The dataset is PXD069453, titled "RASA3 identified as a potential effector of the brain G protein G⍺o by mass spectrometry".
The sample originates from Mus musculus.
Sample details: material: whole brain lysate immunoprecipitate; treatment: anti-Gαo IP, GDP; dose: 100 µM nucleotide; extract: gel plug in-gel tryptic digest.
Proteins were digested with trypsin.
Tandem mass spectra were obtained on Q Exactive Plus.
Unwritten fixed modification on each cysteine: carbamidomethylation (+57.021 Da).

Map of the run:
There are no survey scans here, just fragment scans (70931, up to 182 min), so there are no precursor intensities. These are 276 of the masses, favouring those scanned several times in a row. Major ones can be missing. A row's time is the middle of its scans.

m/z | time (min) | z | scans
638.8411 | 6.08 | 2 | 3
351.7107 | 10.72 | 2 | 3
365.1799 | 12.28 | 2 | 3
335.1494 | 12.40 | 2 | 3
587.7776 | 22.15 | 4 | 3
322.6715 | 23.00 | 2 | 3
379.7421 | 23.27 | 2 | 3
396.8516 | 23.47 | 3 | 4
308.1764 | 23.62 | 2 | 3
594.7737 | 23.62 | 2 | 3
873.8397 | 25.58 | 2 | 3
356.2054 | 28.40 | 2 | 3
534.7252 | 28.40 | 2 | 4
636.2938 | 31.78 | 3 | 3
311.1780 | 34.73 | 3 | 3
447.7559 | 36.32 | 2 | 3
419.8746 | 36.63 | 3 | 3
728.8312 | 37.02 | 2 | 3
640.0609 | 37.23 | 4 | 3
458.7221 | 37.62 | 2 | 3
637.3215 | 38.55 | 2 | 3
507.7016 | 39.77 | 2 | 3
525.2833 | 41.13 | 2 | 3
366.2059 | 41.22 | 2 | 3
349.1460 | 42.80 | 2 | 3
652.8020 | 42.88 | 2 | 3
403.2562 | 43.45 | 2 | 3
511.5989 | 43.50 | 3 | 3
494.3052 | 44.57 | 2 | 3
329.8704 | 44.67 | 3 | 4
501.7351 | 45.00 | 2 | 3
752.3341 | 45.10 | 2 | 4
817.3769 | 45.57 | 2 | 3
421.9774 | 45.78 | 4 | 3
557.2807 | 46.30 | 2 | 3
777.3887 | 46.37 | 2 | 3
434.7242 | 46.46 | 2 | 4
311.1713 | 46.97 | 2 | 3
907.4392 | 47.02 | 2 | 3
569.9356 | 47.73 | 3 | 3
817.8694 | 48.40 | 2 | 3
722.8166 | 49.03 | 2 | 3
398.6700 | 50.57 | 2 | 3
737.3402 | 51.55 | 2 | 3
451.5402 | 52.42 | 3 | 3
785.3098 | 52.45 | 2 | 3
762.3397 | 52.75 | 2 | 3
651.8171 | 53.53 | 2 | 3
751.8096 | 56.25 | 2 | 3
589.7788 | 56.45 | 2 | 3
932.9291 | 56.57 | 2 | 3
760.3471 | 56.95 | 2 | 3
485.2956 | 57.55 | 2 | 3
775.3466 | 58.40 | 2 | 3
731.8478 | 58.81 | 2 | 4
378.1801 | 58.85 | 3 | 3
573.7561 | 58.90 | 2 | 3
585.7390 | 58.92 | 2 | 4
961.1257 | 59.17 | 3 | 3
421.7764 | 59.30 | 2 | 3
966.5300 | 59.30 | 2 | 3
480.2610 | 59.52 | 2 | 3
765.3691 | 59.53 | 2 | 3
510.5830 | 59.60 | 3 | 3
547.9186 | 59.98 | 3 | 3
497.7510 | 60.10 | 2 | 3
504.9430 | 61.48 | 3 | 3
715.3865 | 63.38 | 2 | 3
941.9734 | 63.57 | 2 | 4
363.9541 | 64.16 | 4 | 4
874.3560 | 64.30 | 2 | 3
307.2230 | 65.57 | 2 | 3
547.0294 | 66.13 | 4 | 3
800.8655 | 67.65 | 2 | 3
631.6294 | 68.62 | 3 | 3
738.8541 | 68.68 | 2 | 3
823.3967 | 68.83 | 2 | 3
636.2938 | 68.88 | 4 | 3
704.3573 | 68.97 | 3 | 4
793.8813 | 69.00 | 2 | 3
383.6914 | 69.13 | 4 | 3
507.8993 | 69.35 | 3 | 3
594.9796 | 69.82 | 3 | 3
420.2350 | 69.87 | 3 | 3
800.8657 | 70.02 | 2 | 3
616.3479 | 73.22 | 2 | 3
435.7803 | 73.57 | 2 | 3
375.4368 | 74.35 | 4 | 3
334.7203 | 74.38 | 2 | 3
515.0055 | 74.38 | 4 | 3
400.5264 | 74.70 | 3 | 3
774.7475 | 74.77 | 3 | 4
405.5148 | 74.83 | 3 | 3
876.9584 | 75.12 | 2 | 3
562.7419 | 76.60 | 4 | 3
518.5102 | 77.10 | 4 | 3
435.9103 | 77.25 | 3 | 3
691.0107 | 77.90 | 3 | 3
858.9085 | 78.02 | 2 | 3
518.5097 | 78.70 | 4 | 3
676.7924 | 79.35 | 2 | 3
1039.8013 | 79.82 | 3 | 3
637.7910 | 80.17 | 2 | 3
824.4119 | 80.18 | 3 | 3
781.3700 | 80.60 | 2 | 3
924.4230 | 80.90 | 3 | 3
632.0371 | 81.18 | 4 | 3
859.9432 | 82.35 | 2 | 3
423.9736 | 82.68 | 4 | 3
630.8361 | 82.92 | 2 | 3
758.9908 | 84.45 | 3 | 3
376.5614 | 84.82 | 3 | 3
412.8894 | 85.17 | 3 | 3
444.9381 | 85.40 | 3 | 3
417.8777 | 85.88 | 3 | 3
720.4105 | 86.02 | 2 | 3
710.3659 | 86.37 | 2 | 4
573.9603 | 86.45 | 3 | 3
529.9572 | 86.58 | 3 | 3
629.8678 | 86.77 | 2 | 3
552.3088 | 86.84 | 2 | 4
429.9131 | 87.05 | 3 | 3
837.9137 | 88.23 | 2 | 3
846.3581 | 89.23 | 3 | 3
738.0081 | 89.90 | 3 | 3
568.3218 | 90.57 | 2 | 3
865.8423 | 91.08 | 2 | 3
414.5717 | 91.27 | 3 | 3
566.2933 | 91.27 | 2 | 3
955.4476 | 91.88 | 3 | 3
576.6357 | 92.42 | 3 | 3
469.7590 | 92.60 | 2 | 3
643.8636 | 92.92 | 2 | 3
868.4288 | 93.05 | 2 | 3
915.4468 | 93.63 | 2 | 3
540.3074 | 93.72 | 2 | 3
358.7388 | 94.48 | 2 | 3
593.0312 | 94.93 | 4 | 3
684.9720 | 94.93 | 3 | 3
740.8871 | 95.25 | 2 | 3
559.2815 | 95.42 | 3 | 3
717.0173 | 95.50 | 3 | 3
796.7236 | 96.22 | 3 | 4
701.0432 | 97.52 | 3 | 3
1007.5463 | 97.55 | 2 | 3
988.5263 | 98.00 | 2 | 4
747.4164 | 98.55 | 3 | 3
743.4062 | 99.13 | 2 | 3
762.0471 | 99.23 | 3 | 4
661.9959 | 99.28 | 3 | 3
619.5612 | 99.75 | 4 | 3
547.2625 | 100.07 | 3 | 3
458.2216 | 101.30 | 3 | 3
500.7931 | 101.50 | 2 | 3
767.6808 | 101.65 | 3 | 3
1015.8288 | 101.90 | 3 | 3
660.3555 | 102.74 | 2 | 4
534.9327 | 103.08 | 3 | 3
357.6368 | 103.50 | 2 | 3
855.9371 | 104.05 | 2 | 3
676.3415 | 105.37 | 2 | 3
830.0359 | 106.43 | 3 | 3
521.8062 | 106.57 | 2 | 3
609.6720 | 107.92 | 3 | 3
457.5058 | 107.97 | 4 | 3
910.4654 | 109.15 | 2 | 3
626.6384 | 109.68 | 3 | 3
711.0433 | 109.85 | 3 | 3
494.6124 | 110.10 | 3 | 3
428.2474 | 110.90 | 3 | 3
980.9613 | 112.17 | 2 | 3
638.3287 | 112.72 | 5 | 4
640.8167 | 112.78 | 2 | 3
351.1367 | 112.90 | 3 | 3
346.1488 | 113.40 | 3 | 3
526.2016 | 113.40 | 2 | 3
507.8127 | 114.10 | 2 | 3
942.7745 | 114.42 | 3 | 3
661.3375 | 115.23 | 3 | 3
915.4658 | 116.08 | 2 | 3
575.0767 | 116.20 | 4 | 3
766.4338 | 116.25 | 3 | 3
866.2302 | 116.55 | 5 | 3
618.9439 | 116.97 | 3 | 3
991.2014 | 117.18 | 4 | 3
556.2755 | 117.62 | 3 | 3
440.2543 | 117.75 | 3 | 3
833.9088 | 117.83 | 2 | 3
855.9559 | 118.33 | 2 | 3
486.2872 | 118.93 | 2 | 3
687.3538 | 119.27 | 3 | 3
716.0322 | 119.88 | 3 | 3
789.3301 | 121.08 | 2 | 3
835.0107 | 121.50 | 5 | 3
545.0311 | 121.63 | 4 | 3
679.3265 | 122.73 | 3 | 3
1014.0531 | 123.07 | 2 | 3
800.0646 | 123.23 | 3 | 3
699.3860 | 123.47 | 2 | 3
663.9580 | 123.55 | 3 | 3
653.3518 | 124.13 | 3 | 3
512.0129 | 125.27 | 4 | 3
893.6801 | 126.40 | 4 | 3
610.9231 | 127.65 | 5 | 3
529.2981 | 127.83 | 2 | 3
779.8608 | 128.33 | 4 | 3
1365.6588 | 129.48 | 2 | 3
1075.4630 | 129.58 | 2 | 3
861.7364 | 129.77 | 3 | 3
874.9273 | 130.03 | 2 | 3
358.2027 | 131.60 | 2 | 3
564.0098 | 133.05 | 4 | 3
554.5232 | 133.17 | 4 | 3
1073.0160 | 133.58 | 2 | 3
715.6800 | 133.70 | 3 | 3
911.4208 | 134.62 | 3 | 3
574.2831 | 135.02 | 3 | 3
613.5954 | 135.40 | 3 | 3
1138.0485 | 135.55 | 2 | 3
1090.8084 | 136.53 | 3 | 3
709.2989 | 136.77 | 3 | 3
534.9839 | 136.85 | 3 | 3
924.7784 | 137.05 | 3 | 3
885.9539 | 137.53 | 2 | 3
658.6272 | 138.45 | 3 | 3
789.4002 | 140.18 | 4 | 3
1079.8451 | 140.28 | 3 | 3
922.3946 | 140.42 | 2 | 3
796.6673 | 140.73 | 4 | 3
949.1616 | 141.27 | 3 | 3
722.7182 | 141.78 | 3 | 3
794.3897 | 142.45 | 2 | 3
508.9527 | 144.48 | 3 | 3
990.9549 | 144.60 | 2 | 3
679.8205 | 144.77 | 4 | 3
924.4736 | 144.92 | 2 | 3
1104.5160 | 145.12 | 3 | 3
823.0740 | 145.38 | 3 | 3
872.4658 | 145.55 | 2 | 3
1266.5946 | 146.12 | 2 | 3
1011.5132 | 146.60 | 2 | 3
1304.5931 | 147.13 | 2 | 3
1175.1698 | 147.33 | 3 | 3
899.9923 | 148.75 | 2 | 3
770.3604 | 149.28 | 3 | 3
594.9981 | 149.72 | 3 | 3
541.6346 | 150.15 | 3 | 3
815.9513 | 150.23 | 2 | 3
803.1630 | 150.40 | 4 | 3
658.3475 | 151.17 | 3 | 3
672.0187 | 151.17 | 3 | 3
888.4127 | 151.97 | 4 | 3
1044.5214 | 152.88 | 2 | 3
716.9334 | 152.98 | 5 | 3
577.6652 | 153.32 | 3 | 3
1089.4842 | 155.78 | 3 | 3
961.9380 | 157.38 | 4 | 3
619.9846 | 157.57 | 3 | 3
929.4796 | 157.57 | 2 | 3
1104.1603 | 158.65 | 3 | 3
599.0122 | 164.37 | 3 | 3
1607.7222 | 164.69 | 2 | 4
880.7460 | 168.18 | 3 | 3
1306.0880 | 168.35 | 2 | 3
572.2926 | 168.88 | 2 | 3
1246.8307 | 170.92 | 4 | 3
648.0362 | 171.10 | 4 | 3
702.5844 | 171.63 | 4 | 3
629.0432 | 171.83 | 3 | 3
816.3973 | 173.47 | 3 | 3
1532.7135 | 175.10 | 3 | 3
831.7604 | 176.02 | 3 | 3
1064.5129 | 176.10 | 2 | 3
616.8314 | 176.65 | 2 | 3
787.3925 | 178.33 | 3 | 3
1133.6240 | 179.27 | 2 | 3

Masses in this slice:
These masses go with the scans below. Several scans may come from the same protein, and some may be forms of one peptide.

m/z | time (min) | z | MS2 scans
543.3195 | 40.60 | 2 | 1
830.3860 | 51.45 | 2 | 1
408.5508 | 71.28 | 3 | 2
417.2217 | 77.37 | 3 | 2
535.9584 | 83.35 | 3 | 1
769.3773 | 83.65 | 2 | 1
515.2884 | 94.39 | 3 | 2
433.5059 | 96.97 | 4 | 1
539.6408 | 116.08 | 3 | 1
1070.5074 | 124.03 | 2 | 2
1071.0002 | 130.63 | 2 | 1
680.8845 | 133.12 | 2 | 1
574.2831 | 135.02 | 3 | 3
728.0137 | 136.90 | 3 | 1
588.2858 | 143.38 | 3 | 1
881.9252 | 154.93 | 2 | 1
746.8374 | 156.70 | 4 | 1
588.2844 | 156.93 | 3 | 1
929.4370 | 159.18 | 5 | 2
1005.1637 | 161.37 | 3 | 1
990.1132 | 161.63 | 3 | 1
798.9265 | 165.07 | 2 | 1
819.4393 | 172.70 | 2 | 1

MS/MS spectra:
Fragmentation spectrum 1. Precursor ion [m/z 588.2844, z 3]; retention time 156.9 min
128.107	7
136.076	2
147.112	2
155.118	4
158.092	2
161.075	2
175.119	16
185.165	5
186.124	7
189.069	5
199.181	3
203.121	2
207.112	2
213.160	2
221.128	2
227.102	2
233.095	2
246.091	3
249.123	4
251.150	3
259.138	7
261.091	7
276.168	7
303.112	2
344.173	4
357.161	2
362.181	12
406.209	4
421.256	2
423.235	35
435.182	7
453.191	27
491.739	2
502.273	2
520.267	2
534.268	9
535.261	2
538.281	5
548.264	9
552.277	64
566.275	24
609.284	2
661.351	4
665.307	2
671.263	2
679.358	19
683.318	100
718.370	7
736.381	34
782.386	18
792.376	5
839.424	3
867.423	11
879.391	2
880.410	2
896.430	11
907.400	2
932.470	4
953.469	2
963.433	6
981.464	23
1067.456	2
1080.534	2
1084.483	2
First choice: [Acetyl]-LCHLLGMNVMEFTR
P(correct): 0.85
Source protein: Myosin-10 (Myh10, Q61879)
Explained peaks:
683.318 y5
552.277 y4
423.235 y3
736.381 b6
453.191 b3
566.275 b4
981.464 b8
679.358 b5
782.386 y6
175.119 y1
896.430 y7
867.423 b7
548.264 b4-H2O
534.268 y4-H2O
718.370 b6-H2O
261.091 internal-ME
259.138 y2-NH3
276.168 y2
435.182 b3-H2O
128.107 a1
538.281 a4
189.069 internal-GM
661.351 b5-H2O
249.123 internal-FT
406.209 y3-NH3
246.091 internal-MN
839.424 a7
251.150 internal-HL
1080.534 b9
161.075 internal-GM-CO
303.112 internal-GMN
221.128 internal-FT-CO
233.095 internal-ME-CO
953.469 a8
158.092 y1-NH3
1084.483 y9
227.102 b3^2+
1067.456 y9-NH3
665.307 y5-H2O
421.256 internal-HLLG

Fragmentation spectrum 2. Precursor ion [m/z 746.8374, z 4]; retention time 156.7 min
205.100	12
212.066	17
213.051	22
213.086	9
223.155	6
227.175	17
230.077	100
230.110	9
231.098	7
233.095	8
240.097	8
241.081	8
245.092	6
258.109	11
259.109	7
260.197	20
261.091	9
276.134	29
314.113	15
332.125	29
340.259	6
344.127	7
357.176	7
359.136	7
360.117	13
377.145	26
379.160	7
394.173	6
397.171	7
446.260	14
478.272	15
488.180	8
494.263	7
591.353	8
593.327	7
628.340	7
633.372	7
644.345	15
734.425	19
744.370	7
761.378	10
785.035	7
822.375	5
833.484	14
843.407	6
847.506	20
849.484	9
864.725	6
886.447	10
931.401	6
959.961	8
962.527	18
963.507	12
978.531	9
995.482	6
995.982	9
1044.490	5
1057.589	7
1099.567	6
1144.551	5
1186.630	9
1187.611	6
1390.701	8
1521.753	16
First choice: DNFQETMEAM[Oxidation]HIMGFSHEEILSMLK
P(correct): 0.95
Source protein: Myosin-10 (Myh10, Q61879)
Explained peaks:
230.077 b2
276.134 internal-FQ
332.125 internal-MEA
377.145 b3
213.051 b2-NH3
260.197 y2
962.527 y8
227.175 internal-IL
212.066 b2-H2O
1521.753 y13
478.272 y4
833.484 y7
360.117 b3-NH3
205.100 internal-TM-CO
258.109 internal-QE
886.447 y15^2+
761.378 y13^2+
995.982 y17^2+ M+1
261.091 internal-ME
213.086 internal-ET-H2O
1186.630 y10
959.961 y16^2+
488.180 b4-NH3
1390.701 y12
591.353 y5
240.097 internal-QE-H2O
233.095 internal-TM
359.136 b3-H2O
231.098 internal-ET
1099.567 y9
995.482 y17^2+

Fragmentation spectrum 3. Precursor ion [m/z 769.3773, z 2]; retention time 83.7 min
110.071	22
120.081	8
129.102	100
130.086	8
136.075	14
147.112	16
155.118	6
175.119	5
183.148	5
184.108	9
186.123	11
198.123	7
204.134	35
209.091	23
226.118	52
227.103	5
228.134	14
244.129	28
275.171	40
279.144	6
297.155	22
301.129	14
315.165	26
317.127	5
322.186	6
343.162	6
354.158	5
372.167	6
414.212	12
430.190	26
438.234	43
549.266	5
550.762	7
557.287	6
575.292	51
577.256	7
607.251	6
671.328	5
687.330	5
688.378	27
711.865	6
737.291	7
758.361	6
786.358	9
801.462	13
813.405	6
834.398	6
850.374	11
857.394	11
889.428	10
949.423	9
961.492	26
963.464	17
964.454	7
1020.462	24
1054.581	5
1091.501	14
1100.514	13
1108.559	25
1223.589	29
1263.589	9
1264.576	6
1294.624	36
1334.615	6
First choice: DKADFCIIHYAGK
P(correct): 0.99
Source protein: Myosin-10 (Myh10, Q61879) (or a close relative)
Explained peaks:
129.102 y1-H2O
226.118 b2-H2O
575.292 y5
438.234 y4
275.171 y3
1294.624 y11
204.134 y2
1223.589 y10
244.129 b2
688.378 y6
315.165 b3
961.492 y8
430.190 b4
1108.559 y9
110.071 immonium H
297.155 b3-H2O
963.464 b8
147.112 y1
301.129 internal-HY
136.075 immonium Y
801.462 y7
1100.514 b9
414.212 internal-IHY
186.123 y2-H2O
850.374 b7
1263.589 b10
120.081 immonium F
130.086 y1-NH3
550.762 b9^2+
577.256 b5
737.291 b6
711.865 y12^2+
1334.615 b11
372.167 internal-HYA
227.103 b2-NH3
549.266 a5

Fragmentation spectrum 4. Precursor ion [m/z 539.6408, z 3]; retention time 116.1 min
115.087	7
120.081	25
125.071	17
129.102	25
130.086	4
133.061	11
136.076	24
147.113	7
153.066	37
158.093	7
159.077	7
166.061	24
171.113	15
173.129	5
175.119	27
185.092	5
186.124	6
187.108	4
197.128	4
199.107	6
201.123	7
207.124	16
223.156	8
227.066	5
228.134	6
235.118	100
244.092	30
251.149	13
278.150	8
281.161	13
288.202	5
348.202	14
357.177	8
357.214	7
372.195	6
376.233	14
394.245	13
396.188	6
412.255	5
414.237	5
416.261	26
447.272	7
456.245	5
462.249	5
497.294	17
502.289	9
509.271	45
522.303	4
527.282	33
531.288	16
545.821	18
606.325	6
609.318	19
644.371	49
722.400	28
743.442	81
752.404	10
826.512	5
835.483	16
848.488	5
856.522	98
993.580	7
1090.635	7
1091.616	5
First choice: [Acetyl]-AGKLDPHLVLDQLR
P(correct): 0.90
Source protein: Myosin-10 (Myh10, Q61879) (or a close relative)
Explained peaks:
235.118 internal-PH
856.522 y7
743.442 y6
644.371 y5
509.271 b5-H2O
153.066 b2-H2O
527.282 b5
244.092 internal-DQ
175.119 y1
416.261 y3
545.821 y9^2+
497.294 y8^2+
531.288 y4
207.124 internal-PH-CO
348.202 internal-PHL
394.245 b4-H2O
281.161 b3-H2O
251.149 internal-HL
223.156 internal-HL-CO
357.177 internal-LDQ
993.580 y8
447.272 internal-PHLV
357.214 internal-KLD
158.093 y1-NH3
1090.635 y9
186.124 internal-GK
606.325 b6-H2O
372.195 b7-H2O^2+
456.245 internal-VLDQ
288.202 y2
414.237 internal-GKLD
412.255 b4

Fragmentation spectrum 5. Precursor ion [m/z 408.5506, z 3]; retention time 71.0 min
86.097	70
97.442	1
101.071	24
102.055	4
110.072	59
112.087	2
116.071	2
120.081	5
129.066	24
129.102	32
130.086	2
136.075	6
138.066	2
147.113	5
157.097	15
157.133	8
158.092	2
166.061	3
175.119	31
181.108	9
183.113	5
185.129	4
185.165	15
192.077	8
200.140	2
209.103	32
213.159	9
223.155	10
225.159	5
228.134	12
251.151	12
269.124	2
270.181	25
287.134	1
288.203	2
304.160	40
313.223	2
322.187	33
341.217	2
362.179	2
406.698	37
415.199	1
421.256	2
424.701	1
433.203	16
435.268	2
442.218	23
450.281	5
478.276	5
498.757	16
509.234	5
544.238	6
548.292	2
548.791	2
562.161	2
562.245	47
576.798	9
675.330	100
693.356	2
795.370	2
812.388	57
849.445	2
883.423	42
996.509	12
First choice: AGVLAHLEEER
P(correct): 0.99
Source protein: Myosin-10 (Myh10, Q61879) (or a close relative)
Explained peaks:
675.330 y5
86.097 immonium L/I
110.072 immonium H
812.388 y6
562.245 y4
883.423 y7
304.160 y2
406.698 y6^2+
322.187 internal-LAH
129.102 internal-GV-CO
209.103 internal-AH
175.119 y1
270.181 internal-GVL
129.066 b2
101.071 a2
442.218 y7^2+
498.757 y8^2+
433.203 y3
185.165 internal-VL-CO
157.097 internal-GV
251.151 internal-HL
996.509 y8
228.134 b3
223.155 internal-HL-CO
181.108 internal-AH-CO
576.798 y10^2+
213.159 internal-VL
157.133 internal-LA-CO
544.238 y4-H2O
509.234 internal-HLEE
102.055 immonium E
185.129 internal-LA
341.217 b4
548.791 y9^2+ M+1
200.140 a3
158.092 y1-NH3
435.268 internal-LAHL
112.087 immonium R-NH3
313.223 a4
421.256 internal-VLAH
548.292 y9^2+
287.134 y2-NH3

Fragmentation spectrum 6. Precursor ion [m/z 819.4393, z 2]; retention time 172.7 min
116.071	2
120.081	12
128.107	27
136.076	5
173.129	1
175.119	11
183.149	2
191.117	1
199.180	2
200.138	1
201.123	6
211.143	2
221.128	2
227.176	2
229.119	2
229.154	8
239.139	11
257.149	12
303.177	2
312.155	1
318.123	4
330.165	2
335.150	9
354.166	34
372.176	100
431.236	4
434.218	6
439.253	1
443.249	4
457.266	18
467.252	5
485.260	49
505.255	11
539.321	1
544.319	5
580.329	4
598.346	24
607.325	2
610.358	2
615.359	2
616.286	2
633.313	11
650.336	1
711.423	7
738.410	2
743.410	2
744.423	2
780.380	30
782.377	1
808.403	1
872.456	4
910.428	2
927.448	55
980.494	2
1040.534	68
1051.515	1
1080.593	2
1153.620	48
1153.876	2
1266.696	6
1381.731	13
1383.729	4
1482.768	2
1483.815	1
First choice: [Acetyl]-ITDIIIFFQAVCR
P(correct): 0.85
Source protein: Myosin-10 (Myh10, Q61879)
Explained peaks:
372.176 b3
1040.534 y8
927.448 y7
485.260 b4
1153.620 y9
354.166 b3-H2O
780.380 y6
128.107 a1
598.346 b5
457.266 a4
1381.731 y11
120.081 immonium F
257.149 b2
505.255 y4
175.119 y1
633.313 y5
239.139 b2-H2O
335.150 y2
229.154 a2
711.423 b6
201.123 internal-DI-CO
1266.696 y10
434.218 y3
467.252 b4-H2O
318.123 y2-NH3
580.329 b5-H2O
443.249 internal-TDII
330.165 internal-TDI
229.119 internal-DI
1482.768 y12
199.180 internal-II-CO
910.428 y7-NH3
616.286 y5-NH3
227.176 internal-II
312.155 internal-TDI-H2O

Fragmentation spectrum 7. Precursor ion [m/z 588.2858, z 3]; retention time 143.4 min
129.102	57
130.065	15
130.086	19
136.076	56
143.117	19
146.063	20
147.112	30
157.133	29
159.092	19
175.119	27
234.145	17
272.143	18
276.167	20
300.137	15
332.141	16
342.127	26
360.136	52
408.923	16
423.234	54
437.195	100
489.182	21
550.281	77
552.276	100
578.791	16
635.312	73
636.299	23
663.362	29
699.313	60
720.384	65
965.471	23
Same precursor as scan 1, but 14 min earlier. A modification may sit on another residue here, which would move the fragments between the two sites. Shared peaks include that scan's y1, y2, y3 and y4.
First choice: [Delta:H(2)C(2)]-LCHLLGMNVM[Oxidation]EFTR
P(correct): 0.90
Source protein: Myosin-10 (Myh10, Q61879)
Explained peaks:
437.195 b3
552.276 y4
550.281 b4
635.312 y5-CH4SO
720.384 b6
699.313 y5
423.234 y3
663.362 b5
175.119 y1
965.471 b8
276.167 y2
272.143 a2
300.137 b2

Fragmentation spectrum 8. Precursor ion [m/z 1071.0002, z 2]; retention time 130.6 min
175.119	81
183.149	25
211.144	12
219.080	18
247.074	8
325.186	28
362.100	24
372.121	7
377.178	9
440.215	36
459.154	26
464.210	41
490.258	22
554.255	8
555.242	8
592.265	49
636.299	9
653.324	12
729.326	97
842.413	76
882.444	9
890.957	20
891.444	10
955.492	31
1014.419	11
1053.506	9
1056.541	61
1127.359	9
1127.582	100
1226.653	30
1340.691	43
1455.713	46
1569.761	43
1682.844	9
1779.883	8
First choice: N[Deamidated]MDPLNDNVATLLHQSSDR
P(correct): 0.98
Source protein: Myosin-10 (Myh10, Q61879)
Explained peaks:
1127.582 y10
729.326 y6
175.119 y1
842.413 y7
1056.541 y9
592.265 y5
1455.713 y13
1569.761 y14
1340.691 y12
464.210 y4
440.215 internal-DPLN
955.492 y8
1226.653 y11
325.186 internal-PLN
459.154 b4
183.149 internal-PL-CO
362.100 b3
219.080 a2
211.144 internal-PL
653.324 internal-PLNDNV
1014.419 b9
1682.844 y15
377.178 y3
247.074 b2
554.255 internal-PLNDN
1779.883 y16

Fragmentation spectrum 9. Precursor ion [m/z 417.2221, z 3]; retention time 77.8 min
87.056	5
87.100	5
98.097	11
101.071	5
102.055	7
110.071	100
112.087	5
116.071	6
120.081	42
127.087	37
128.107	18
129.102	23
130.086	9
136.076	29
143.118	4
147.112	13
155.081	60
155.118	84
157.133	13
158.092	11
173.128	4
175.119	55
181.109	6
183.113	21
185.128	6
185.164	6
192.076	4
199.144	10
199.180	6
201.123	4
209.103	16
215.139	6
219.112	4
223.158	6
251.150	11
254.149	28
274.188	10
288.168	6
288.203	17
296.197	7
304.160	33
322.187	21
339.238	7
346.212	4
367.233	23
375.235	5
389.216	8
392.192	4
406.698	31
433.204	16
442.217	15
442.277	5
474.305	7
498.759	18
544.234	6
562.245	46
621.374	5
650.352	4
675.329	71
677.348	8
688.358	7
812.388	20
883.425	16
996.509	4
Relative to scan 5, this peptide measures about 26.01 Da heavier. Shared peaks include scan 5's y4, y5, y6, y6^2+, y7, y7^2+, y8 and y8^2+. Shifted by that mass: scan 5's b2 to 155.081, b3 to 254.149, b4 to 367.233.
First choice: [Delta:H(2)C(2)]-AGVLAHLEEER
P(correct): 0.90
Source protein: Myosin-10 (Myh10, Q61879) (or a close relative)
Explained peaks:
110.071 immonium H
675.329 y5
155.081 b2
175.119 y1
562.245 y4
127.087 a2
304.160 y2
406.698 y6^2+
254.149 b3
367.233 b4
322.187 internal-LAH
812.388 y6
498.759 y8^2+
433.204 y3
883.425 y7
209.103 internal-AH
442.217 y7^2+
157.133 internal-LA-CO
158.092 y1-NH3
251.150 internal-HL
339.238 a4
102.055 immonium E
185.128 internal-LA
544.234 y4-H2O
181.109 internal-AH-CO
288.168 b6^2+
112.087 immonium R-NH3
996.509 y8

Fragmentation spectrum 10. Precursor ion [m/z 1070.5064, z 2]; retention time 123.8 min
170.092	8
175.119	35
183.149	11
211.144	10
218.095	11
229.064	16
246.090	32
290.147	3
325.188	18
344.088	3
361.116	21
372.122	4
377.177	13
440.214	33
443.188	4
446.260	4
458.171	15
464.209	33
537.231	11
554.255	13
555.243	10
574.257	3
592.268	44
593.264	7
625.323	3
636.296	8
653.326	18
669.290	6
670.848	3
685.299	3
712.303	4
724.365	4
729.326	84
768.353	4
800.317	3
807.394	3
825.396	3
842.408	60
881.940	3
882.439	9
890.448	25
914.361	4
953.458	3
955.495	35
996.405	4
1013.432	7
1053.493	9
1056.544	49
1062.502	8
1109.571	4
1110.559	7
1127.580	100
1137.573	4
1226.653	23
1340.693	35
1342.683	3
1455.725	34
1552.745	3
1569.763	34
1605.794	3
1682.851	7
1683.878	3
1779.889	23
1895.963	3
Relative to scan 8, this peptide measures about 0.99 Da lighter. Shared peaks include that scan's y9, y10, y11, y12, y13, y14, y15 and y16. Moved by the same mass: scan 8's b2 to 246.090, b3 to 361.116, b4 to 458.171, b9 to 1013.432.
First choice: NMDPLNDNVATLLHQSSDR
P(correct): 0.99
Source protein: Myosin-10 (Myh10, Q61879)
Explained peaks:
1127.580 y10
729.326 y6
842.408 y7
1056.544 y9
592.268 y5
1340.693 y12
175.119 y1
955.495 y8
1455.725 y13
1569.763 y14
464.209 y4
440.214 internal-DPLN
246.090 b2
890.448 y16^2+
1226.653 y11
1779.889 y16
361.116 b3
325.188 internal-PLN
653.326 internal-PLNDNV
229.064 b2-NH3
458.171 b4
377.177 y3
554.255 internal-PLNDN
218.095 a2
183.149 internal-PL-CO
211.144 internal-PL
1013.432 b9
1110.559 y10-NH3
1682.851 y15
914.361 b8
996.405 b9-NH3
1109.571 y10-H2O
712.303 y6-NH3
443.188 internal-NDNV
800.317 b7
574.257 y5-H2O
685.299 b6
344.088 b3-NH3
825.396 y7-NH3
670.848 y12^2+
1552.745 y14-NH3
290.147 y2
881.940 y16-NH3^2+

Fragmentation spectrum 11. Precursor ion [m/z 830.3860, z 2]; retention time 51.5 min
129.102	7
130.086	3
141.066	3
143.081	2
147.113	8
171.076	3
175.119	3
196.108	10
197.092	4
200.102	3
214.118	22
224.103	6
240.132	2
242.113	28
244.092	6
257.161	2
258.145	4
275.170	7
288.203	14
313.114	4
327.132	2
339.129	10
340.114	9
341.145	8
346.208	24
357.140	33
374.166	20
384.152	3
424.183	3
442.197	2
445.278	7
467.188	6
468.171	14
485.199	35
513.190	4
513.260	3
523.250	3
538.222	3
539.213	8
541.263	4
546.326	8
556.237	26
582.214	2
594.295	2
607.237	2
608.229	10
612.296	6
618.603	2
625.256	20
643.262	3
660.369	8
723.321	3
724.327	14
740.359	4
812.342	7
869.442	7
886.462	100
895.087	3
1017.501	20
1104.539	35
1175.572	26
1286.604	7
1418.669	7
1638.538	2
First choice: [Delta:H(2)C(2)]-NTDQASMPENTVAQK
P(correct): 0.80
Source protein: Myosin-10 (Myh10, Q61879), if the peptide is right
Explained peaks:
886.462 y8
1104.539 y10
485.199 b4
357.140 b3
242.113 b2
556.237 b5
1175.572 y11
346.208 y3
214.118 a2
1017.501 y9
625.256 b6-H2O
468.171 b4-NH3
339.129 b3-H2O
340.114 b3-NH3
660.369 y6
546.326 y5
341.145 internal-PEN
539.213 b5-NH3
147.113 y1
1418.669 y13
129.102 y1-H2O
869.442 y8-NH3
445.278 y4
275.170 y2
1286.604 y12-NH3
467.188 b4-H2O
224.103 b2-H2O
612.296 internal-PENTVA
244.092 internal-DQ
258.145 y2-NH3
541.263 internal-PENTV
141.066 b1
538.222 b5-H2O
643.262 b6
200.102 internal-QA
130.086 y1-NH3
257.161 y2-H2O

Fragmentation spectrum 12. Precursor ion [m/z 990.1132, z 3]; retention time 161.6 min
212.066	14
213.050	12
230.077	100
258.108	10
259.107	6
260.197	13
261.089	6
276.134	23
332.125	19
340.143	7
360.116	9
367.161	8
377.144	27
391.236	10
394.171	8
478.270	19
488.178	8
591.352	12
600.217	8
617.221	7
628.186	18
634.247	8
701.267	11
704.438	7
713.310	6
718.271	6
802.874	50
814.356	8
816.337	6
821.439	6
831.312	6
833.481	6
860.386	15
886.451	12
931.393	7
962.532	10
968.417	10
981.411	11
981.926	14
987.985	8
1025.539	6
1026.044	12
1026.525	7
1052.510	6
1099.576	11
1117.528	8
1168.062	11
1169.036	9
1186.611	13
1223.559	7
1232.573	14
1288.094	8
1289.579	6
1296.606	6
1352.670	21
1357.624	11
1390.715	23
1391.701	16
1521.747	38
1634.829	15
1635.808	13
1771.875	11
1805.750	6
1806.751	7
Relative to scan 2, the neutral mass is about 16.00 Da lighter. Shared peaks include that scan's y5, y7, y8, y9, y10, y12, y13 and y15^2+.
First choice: DNFQETMEAMHIMGFSHEEILSMLK
P(correct): 0.99
Source protein: Myosin-10 (Myh10, Q61879)
Explained peaks:
230.077 b2
1521.747 y13
377.144 b3
276.134 internal-FQ
1390.715 y12
478.270 y4
332.125 internal-MEA
1634.829 y14
1232.573 y21^2+
212.066 b2-H2O
1186.611 y10
260.197 y2
213.050 b2-NH3
886.451 y15^2+
591.352 y5
1168.062 y20^2+
1771.875 y15
1099.576 y9
258.108 internal-QE
962.532 y8
391.236 y3
360.116 b3-NH3
634.247 b5
1117.528 y19^2+
1288.094 y22-NH3^2+
488.178 b4-NH3
1223.559 y21-H2O^2+
704.438 y6
340.143 internal-AMH
617.221 b5-NH3
833.481 y7
1296.606 y22^2+
261.089 internal-ME
718.271 b6-NH3

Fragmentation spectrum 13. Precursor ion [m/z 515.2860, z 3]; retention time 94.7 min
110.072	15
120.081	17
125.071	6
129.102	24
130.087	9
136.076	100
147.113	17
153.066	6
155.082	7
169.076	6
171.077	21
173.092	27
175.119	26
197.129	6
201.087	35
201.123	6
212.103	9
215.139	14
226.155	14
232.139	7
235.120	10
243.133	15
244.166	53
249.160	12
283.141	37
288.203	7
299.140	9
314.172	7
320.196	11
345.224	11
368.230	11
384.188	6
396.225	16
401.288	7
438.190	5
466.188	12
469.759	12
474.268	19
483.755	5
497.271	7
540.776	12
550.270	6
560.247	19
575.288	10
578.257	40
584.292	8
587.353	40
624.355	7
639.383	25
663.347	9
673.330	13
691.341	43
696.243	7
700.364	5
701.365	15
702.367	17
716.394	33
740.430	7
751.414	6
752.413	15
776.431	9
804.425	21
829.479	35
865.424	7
First choice: Q[Deamidated]RYEILTPNAIPK
P(correct): 0.90
Source protein: Myosin-10 (Myh10, Q61879) (or a close relative)
Explained peaks:
136.076 immonium Y
244.166 y2
691.341 b5
578.257 b4
283.141 internal-PNA
639.383 y6
129.102 y1-H2O
804.425 b6
560.247 b4-H2O
147.113 y1
396.225 internal-PNAI
226.155 y2-H2O
673.330 b5-H2O
320.196 y6^2+
663.347 a5
776.431 a6
130.087 y1-NH3
740.430 y7
550.270 b9-NH3^2+
384.188 internal-TPNA

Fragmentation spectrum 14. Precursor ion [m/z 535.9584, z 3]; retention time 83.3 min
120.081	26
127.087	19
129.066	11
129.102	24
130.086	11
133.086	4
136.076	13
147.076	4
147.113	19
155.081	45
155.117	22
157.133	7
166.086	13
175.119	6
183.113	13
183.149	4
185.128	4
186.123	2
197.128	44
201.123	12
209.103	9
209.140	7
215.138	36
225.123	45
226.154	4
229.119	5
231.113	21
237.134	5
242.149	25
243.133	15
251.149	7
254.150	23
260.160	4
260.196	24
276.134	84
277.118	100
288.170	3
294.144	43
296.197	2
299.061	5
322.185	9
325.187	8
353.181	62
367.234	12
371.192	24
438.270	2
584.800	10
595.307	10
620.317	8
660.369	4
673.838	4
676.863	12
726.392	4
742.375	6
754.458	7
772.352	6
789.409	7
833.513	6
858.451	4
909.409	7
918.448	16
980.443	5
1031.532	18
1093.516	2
Against scan 9, the neutral mass is about 356.21 Da heavier. Recurring here: that scan's b2, b3, b4 and b6^2+. Moved by the same mass, divided by the ion's charge: scan 9's y2 to 660.369 (y5 here), y3 to 789.409 (y6 here), y4 to 918.448 (y7 here), y5 to 1031.532 (y8 here), y6^2+ to 584.800 (y9^2+ here).
First choice: [Delta:H(2)C(2)]-AGVLAHLEEERDLK
P(correct): 0.85
Source protein: Myosin-10 (Myh10, Q61879) (or a close relative)
Explained peaks:
155.081 b2
260.196 y2
129.102 y1-H2O
254.150 b3
147.113 y1
127.087 a2
1031.532 y8
918.448 y7
367.234 b4
676.863 y11^2+
130.086 y1-NH3
584.800 y9^2+
322.185 internal-LAH
620.317 y10^2+
789.409 y6
673.838 b12^2+
226.154 a3
660.369 y5
726.392 y12^2+
288.170 b6^2+
438.270 b5

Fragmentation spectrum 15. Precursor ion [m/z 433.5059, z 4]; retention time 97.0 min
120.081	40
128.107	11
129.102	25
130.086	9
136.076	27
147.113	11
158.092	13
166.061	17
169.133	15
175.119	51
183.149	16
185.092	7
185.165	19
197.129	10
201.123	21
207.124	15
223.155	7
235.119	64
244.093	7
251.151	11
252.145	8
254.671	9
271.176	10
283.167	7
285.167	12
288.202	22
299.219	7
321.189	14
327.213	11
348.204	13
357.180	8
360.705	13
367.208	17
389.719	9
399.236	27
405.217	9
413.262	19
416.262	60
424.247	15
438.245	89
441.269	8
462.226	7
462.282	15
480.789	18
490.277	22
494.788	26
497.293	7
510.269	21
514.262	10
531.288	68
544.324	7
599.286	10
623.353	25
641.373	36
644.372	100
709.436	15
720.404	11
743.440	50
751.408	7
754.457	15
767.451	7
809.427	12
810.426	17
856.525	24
Relative to scan 4, this peptide measures about 114.09 Da heavier. The peaks in common include scan 4's y1, y2, y3, y4, y5, y6, y7 and y8^2+. Moved by the same mass: that scan's b5 to 641.373 (b6 here).
First choice: RAGKLDPHLVLDQLR
P(correct): 0.99
Source protein: Myosin-10 (Myh10, Q61879)
Explained peaks:
644.372 y5
438.245 b8^2+
531.288 y4
235.119 internal-PH
416.262 y3
175.119 y1
743.440 y6
641.373 b6
399.236 y3-NH3
494.788 b9^2+
856.525 y7
288.202 y2
413.262 b4
207.124 internal-PH-CO
321.189 b6^2+
348.204 internal-PHL
158.092 y1-NH3
285.167 b3
251.151 internal-HL
514.262 y4-NH3
271.176 y2-NH3
254.671 b5-H2O^2+
441.269 internal-LVLD
244.093 internal-DQ
223.155 internal-HL-CO
497.293 y8^2+
544.324 b10^2+

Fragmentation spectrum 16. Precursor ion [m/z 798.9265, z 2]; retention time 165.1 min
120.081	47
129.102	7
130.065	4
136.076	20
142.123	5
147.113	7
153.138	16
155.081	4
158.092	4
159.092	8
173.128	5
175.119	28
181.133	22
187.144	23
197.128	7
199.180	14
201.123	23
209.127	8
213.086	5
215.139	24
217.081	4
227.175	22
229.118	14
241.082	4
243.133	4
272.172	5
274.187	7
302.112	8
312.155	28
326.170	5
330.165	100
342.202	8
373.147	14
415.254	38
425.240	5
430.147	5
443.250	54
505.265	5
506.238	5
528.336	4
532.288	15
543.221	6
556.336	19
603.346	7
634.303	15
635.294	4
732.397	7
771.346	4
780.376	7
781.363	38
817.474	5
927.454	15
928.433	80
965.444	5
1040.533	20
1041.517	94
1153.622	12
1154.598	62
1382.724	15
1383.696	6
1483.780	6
First choice: ITDIIIFFQ[Deamidated]AVCR
P(correct): 0.50
Source protein: Myosin-10 (Myh10, Q61879), if the peptide is right
Explained peaks:
330.165 b3
1041.517 y8
928.433 y7
1154.598 y9
443.250 b4
120.081 immonium F
781.363 y6
415.254 a4
312.155 b3-H2O
175.119 y1
215.139 b2
201.123 internal-DI-CO
187.144 a2
227.175 internal-II
556.336 b5
1382.724 y11
634.303 y5
199.180 internal-II-CO
229.118 internal-DI
342.202 internal-DII
197.128 b2-H2O
1483.780 y12
425.240 b4-H2O
505.265 y4
528.336 a5
217.081 internal-TD
158.092 y1-NH3

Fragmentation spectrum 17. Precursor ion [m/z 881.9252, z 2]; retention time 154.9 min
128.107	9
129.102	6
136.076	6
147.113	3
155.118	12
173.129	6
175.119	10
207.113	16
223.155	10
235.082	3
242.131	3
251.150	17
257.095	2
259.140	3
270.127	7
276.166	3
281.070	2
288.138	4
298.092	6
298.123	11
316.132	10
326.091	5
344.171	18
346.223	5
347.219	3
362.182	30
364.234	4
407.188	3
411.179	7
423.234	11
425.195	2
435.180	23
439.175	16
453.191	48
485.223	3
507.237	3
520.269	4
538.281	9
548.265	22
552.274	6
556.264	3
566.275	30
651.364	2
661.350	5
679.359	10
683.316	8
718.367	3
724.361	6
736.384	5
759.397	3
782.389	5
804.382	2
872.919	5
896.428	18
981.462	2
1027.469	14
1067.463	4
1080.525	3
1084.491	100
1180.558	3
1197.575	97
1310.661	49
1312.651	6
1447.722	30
The same neutral mass as scan 1, at another charge, but 2 min earlier. Shared peaks include that scan's y1, y2, y3, y4, y5, y6, y7 and y9.
First choice: [Acetyl]-LCHLLGMNVMEFTR
P(correct): 0.85
Source protein: Myosin-10 (Myh10, Q61879)
Explained peaks:
1084.491 y9
1197.575 y10
1310.661 y11
453.191 b3
566.275 b4
1447.722 y12
435.180 b3-H2O
548.265 b4-H2O
896.428 y7
251.150 internal-HL
1027.469 y8
298.123 b2-H2O
423.234 y3
679.359 b5
223.155 internal-HL-CO
316.132 b2
175.119 y1
538.281 a4
128.107 a1
683.316 y5
411.179 internal-CHL
724.361 y12^2+
552.274 y4
661.350 b5-H2O
736.384 b6
782.389 y6
872.919 precursor-H2O^2+
288.138 a2
364.234 internal-HLL
1067.463 y9-NH3
718.367 b6-H2O
276.166 y2
1180.558 y10-NH3
1080.525 b9
259.140 y2-NH3
651.364 a5
425.195 a3
981.462 b8
804.382 y13^2+

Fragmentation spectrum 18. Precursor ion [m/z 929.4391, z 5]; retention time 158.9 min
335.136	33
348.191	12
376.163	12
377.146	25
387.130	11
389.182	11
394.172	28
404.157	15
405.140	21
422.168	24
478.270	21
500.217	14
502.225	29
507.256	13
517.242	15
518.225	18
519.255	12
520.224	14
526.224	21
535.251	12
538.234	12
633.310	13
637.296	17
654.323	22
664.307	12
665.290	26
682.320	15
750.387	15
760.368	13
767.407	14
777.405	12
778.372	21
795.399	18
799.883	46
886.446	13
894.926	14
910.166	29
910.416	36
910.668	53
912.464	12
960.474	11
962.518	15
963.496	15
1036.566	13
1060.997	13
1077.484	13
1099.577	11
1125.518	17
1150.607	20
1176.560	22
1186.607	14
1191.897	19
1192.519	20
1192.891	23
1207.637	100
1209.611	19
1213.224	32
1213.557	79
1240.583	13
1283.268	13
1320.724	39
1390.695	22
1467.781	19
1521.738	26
First choice: FLSNGYIPIPGQQDKDNFQETMEAM[Oxidation]HIMGFSHEEILSMLK picked at isotope +1
P(correct): 0.25
Alternative assignments: FLSNGYIPIPGQQDKDNFQETM[Oxidation]EAMHIMGFSHEEILSMLK picked at isotope +1 (0.25); FLSNGYIPIPGQQDKDN[Deamidated]FQETMEAM[Oxidation]HIMGFSHEEILSMLK (0.20); FLSNGYIPIP[Oxidation]GQQDKDNFQETMEAMHIMGFSHEEILSMLK picked at isotope +1 (0.05)
Source protein: Myosin-10 (Myh10, Q61879), if the peptide is right
Explained peaks, taking the likeliest candidate:
1213.557 y31^3+ M+1
335.136 internal-NGY
1213.224 y31^3+
502.225 b5-NH3
1521.738 y13
665.290 b6-NH3
377.146 internal-DNF
422.168 internal-SNGY
1390.695 y12
654.323 a6
778.372 b7-NH3
526.224 internal-PGQQD
478.270 y4
795.399 b7
1125.518 y19^2+
682.320 b6
962.518 y8
1186.607 y10
767.407 a7
1283.268 y33^3+
1240.583 y21^2+
886.446 y15^2+
664.307 b6-H2O
519.255 b5
348.191 b3
777.405 b7-H2O
1099.577 y9

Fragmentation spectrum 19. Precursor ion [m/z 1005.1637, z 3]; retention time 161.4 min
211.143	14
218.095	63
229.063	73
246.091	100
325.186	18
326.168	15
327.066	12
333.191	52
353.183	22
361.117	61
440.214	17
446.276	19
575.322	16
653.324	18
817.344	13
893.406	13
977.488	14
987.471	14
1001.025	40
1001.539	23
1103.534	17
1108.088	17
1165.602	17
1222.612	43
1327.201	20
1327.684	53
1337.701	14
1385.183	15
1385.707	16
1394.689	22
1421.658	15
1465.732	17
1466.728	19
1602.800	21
Against scan 10, this peptide measures about 873.47 Da heavier. Recurring here: scan 10's b2 and b3. Moved by the same mass, divided by the ion's charge: scan 10's y4 to 1337.701 (y11 here), y5 to 1465.732 (y12 here), y6 to 1602.800 (y13 here), y16^2+ to 1327.201 (y23^2+ here).
First choice: NMDPLNDNVATLLHQSSDRFVAELWK
P(correct): 0.90
Source protein: Myosin-10 (Myh10, Q61879)
Explained peaks:
246.091 b2
229.063 b2-NH3
218.095 a2
361.117 b3
333.191 y2
1001.025 y17^2+
1394.689 b13-NH3
1602.800 y13
1327.201 y23^2+
446.276 y3
1466.728 y12 M+1
653.324 internal-PLNDNV
325.186 internal-PLN
1465.732 y12
440.214 internal-DPLN
575.322 y4
326.168 internal-DPL
1337.701 y11
211.143 internal-PL

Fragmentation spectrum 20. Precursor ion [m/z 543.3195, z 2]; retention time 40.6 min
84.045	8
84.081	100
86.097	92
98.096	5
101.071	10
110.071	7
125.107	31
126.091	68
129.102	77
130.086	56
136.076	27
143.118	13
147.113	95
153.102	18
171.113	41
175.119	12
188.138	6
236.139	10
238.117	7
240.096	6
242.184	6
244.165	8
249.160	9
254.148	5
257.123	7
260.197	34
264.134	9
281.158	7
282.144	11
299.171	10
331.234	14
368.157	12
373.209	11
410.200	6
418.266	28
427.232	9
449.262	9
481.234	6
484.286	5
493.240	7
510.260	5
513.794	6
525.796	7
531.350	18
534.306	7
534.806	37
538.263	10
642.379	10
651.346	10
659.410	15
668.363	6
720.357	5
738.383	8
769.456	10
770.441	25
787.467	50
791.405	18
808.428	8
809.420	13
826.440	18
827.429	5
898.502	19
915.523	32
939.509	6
First choice: [Acetyl]-KQQQLSALK
P(correct): 0.90
Source protein: Myosin-10 (Myh10, Q61879)
Explained peaks:
84.081 immonium K-NH3
147.113 y1
86.097 immonium L/I
129.102 y1-H2O
130.086 y1-NH3
787.467 y7
171.113 b1
534.806 precursor-NH3^2+
260.197 y2
915.523 y8
418.266 y4
770.441 y7-NH3
898.502 y8-NH3
826.440 b7
531.350 y5
659.410 y6
331.234 y3
809.420 b7-NH3
143.118 a1
282.144 b2-NH3
538.263 b4-NH3
642.379 y6-NH3
299.171 b2
769.456 y7-H2O
101.071 immonium Q
651.346 b5-NH3
427.232 b3
449.262 y8-H2O^2+
84.045 immonium Q-NH3
738.383 b6-NH3
808.428 b7-H2O
257.123 internal-QQ
281.158 b2-H2O
242.184 y2-H2O
410.200 b3-NH3

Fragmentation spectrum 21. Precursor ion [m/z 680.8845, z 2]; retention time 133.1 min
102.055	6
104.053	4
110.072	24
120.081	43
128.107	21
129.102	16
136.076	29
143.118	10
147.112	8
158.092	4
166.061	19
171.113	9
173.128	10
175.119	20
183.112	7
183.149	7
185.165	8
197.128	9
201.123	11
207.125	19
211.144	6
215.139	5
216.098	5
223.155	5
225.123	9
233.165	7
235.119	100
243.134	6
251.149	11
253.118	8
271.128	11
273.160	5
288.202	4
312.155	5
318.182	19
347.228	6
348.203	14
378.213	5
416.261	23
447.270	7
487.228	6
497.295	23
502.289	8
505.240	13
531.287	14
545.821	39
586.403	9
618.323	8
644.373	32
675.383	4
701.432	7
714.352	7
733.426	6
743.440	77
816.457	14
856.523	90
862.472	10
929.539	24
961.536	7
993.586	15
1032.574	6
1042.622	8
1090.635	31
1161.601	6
Relative to scan 4, the neutral mass is about 256.15 Da lighter. The peaks in common include scan 4's y4, y5, y6, y7, y8, y8^2+, y9 and y9^2+. Shifted by that mass: scan 4's b5 to 271.128 (b2 here).
First choice: [Acetyl]-LDPHLVLDQLR
P(correct): 0.90
Source protein: Myosin-10 (Myh10, Q61879) (or a close relative)
Explained peaks:
235.119 internal-PH
856.523 y7
743.440 y6
545.821 y9^2+
644.373 y5
1090.635 y9
110.072 immonium H
497.295 y8^2+
416.261 y3
128.107 a1
175.119 y1
207.125 internal-PH-CO
993.586 y8
531.287 y4
348.203 internal-PHL
505.240 b4
271.128 b2
251.149 internal-HL
253.118 b2-H2O
618.323 b5
447.270 internal-PHLV
243.134 a2
487.228 b4-H2O
223.155 internal-HL-CO
288.202 y2
675.383 internal-PHLVLD
158.092 y1-NH3

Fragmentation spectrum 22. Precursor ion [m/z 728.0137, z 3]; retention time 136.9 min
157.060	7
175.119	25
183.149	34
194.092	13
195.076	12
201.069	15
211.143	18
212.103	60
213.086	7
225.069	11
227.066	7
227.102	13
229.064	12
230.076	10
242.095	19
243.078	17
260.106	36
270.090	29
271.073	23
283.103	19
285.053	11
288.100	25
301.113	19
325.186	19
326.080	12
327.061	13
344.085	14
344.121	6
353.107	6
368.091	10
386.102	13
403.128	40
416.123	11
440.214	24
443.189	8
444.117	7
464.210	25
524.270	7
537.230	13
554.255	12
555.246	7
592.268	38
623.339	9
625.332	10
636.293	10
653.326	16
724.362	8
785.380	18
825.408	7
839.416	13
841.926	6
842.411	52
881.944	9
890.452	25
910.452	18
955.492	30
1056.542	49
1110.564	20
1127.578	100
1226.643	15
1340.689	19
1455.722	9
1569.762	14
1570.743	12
Against scan 10, this peptide measures about 42.02 Da heavier. Shared peaks include that scan's y8, y9, y10, y11, y12, y13, y14 and y16^2+. Moved by the same mass: that scan's b3 to 403.128.
First choice: [Acetyl]-NMDPLNDNVATLLHQSSDR
P(correct): 0.85
Source protein: Myosin-10 (Myh10, Q61879)
Explained peaks:
1127.578 y10
842.411 y7
1056.542 y9
403.128 b3
592.268 y5
260.106 a2
183.149 internal-PL-CO
955.492 y8
270.090 b2-H2O
175.119 y1
890.452 y16^2+
288.100 b2
464.210 y4
440.214 internal-DPLN
271.073 b2-NH3
1340.689 y12
325.186 internal-PLN
211.143 internal-PL
785.380 y14^2+
653.326 internal-PLNDNV
1226.643 y11
1569.762 y14
386.102 b3-NH3
554.255 internal-PLNDN
230.076 internal-ND
1455.722 y13
881.944 y16-NH3^2+
443.189 internal-NDNV
157.060 b1
213.086 internal-DP
344.121 internal-NDN
841.926 y15^2+

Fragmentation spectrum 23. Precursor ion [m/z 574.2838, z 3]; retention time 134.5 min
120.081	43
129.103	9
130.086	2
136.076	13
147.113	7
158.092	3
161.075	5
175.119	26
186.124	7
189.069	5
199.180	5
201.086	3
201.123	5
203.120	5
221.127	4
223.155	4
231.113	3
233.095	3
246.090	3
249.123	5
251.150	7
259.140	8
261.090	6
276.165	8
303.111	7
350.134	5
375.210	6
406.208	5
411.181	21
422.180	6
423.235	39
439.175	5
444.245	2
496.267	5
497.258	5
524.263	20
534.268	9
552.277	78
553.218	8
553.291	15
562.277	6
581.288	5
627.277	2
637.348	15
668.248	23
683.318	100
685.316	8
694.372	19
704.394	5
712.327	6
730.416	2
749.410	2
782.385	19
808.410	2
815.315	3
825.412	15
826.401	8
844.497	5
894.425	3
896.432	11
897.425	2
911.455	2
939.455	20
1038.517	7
Against scan 1, this peptide measures about 42.00 Da lighter. Recurring here: that scan's y1, y2, y3, y4, y5, y6 and y7. Shifted by that mass: that scan's b3 to 411.181, b4 to 524.263, b5 to 637.348, b6 to 694.372, b7 to 825.412.
First choice: LCHLLGMNVMEFTR
P(correct): 0.99
Source protein: Myosin-10 (Myh10, Q61879)
Explained peaks:
683.318 y5
552.277 y4
120.081 immonium F
423.235 y3
175.119 y1
411.181 b3
524.263 b4
939.455 b8
782.385 y6
694.372 b6
637.348 b5
825.412 b7
896.432 y7
534.268 y4-H2O
259.140 y2-NH3
276.165 y2
251.150 internal-HL
1038.517 b9
303.111 internal-GMN
261.090 internal-ME
189.069 internal-GM
249.123 internal-FT
496.267 a4
161.075 internal-GM-CO
406.208 y3-NH3
221.127 internal-FT-CO
223.155 internal-HL-CO
231.113 internal-FT-H2O
233.095 internal-ME-CO
158.092 y1-NH3
246.090 internal-MN
911.455 a8

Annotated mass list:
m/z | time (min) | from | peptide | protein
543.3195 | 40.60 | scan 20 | [Acetyl]-KQQQLSALK | Myh10
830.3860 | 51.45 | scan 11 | [Delta:H(2)C(2)]-NTDQASMPENTVAQK (uncertain) | Myh10, if the peptide is right
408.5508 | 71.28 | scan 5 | AGVLAHLEEER | Myh10 (or a close relative)
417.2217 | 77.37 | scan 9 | [Delta:H(2)C(2)]-AGVLAHLEEER | Myh10 (or a close relative)
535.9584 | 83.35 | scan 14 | [Delta:H(2)C(2)]-AGVLAHLEEERDLK | Myh10 (or a close relative)
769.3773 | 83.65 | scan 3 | DKADFCIIHYAGK | Myh10 (or a close relative)
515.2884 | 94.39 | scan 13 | Q[Deamidated]RYEILTPNAIPK | Myh10 (or a close relative)
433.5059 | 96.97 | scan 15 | RAGKLDPHLVLDQLR | Myh10
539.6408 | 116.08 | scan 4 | [Acetyl]-AGKLDPHLVLDQLR | Myh10 (or a close relative)
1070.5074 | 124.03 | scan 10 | NMDPLNDNVATLLHQSSDR | Myh10
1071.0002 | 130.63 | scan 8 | N[Deamidated]MDPLNDNVATLLHQSSDR | Myh10
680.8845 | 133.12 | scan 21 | [Acetyl]-LDPHLVLDQLR | Myh10 (or a close relative)
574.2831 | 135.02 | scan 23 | LCHLLGMNVMEFTR | Myh10
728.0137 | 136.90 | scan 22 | [Acetyl]-NMDPLNDNVATLLHQSSDR | Myh10
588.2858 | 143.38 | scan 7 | [Delta:H(2)C(2)]-LCHLLGMNVM[Oxidation]EFTR | Myh10
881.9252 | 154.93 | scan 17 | [Acetyl]-LCHLLGMNVMEFTR | Myh10
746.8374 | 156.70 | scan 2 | DNFQETMEAM[Oxidation]HIMGFSHEEILSMLK | Myh10
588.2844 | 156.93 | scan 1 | [Acetyl]-LCHLLGMNVMEFTR | Myh10
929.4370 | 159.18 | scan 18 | FLSNGYIPIPGQQDKDNFQETMEAM[Oxidation]HIMGFSHEEILSMLK picked at isotope +1 (only a guess) | Myh10, if the peptide is right
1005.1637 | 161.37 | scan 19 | NMDPLNDNVATLLHQSSDRFVAELWK | Myh10
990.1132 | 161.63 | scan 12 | DNFQETMEAMHIMGFSHEEILSMLK | Myh10
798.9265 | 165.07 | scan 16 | ITDIIIFFQ[Deamidated]AVCR (uncertain) | Myh10, if the peptide is right
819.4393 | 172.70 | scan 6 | [Acetyl]-ITDIIIFFQAVCR | Myh10

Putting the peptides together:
- Scans 1, 2, 3, 4, 5, 6, 7, 8, 9, 10, 12, 13, 14, 15, 17, 19, 20, 21, 22 and 23: 13 peptides of Myosin-10 (Myh10, Q61879). These scans cover residues 324-348, 381-394, 571-583, 595-620, 686-700, 726-738, 772-798 and 809-817 of its 1976 residues. 6 of the peptides could also come from a close relative. Scans 11, 16 and 18 may belong here too.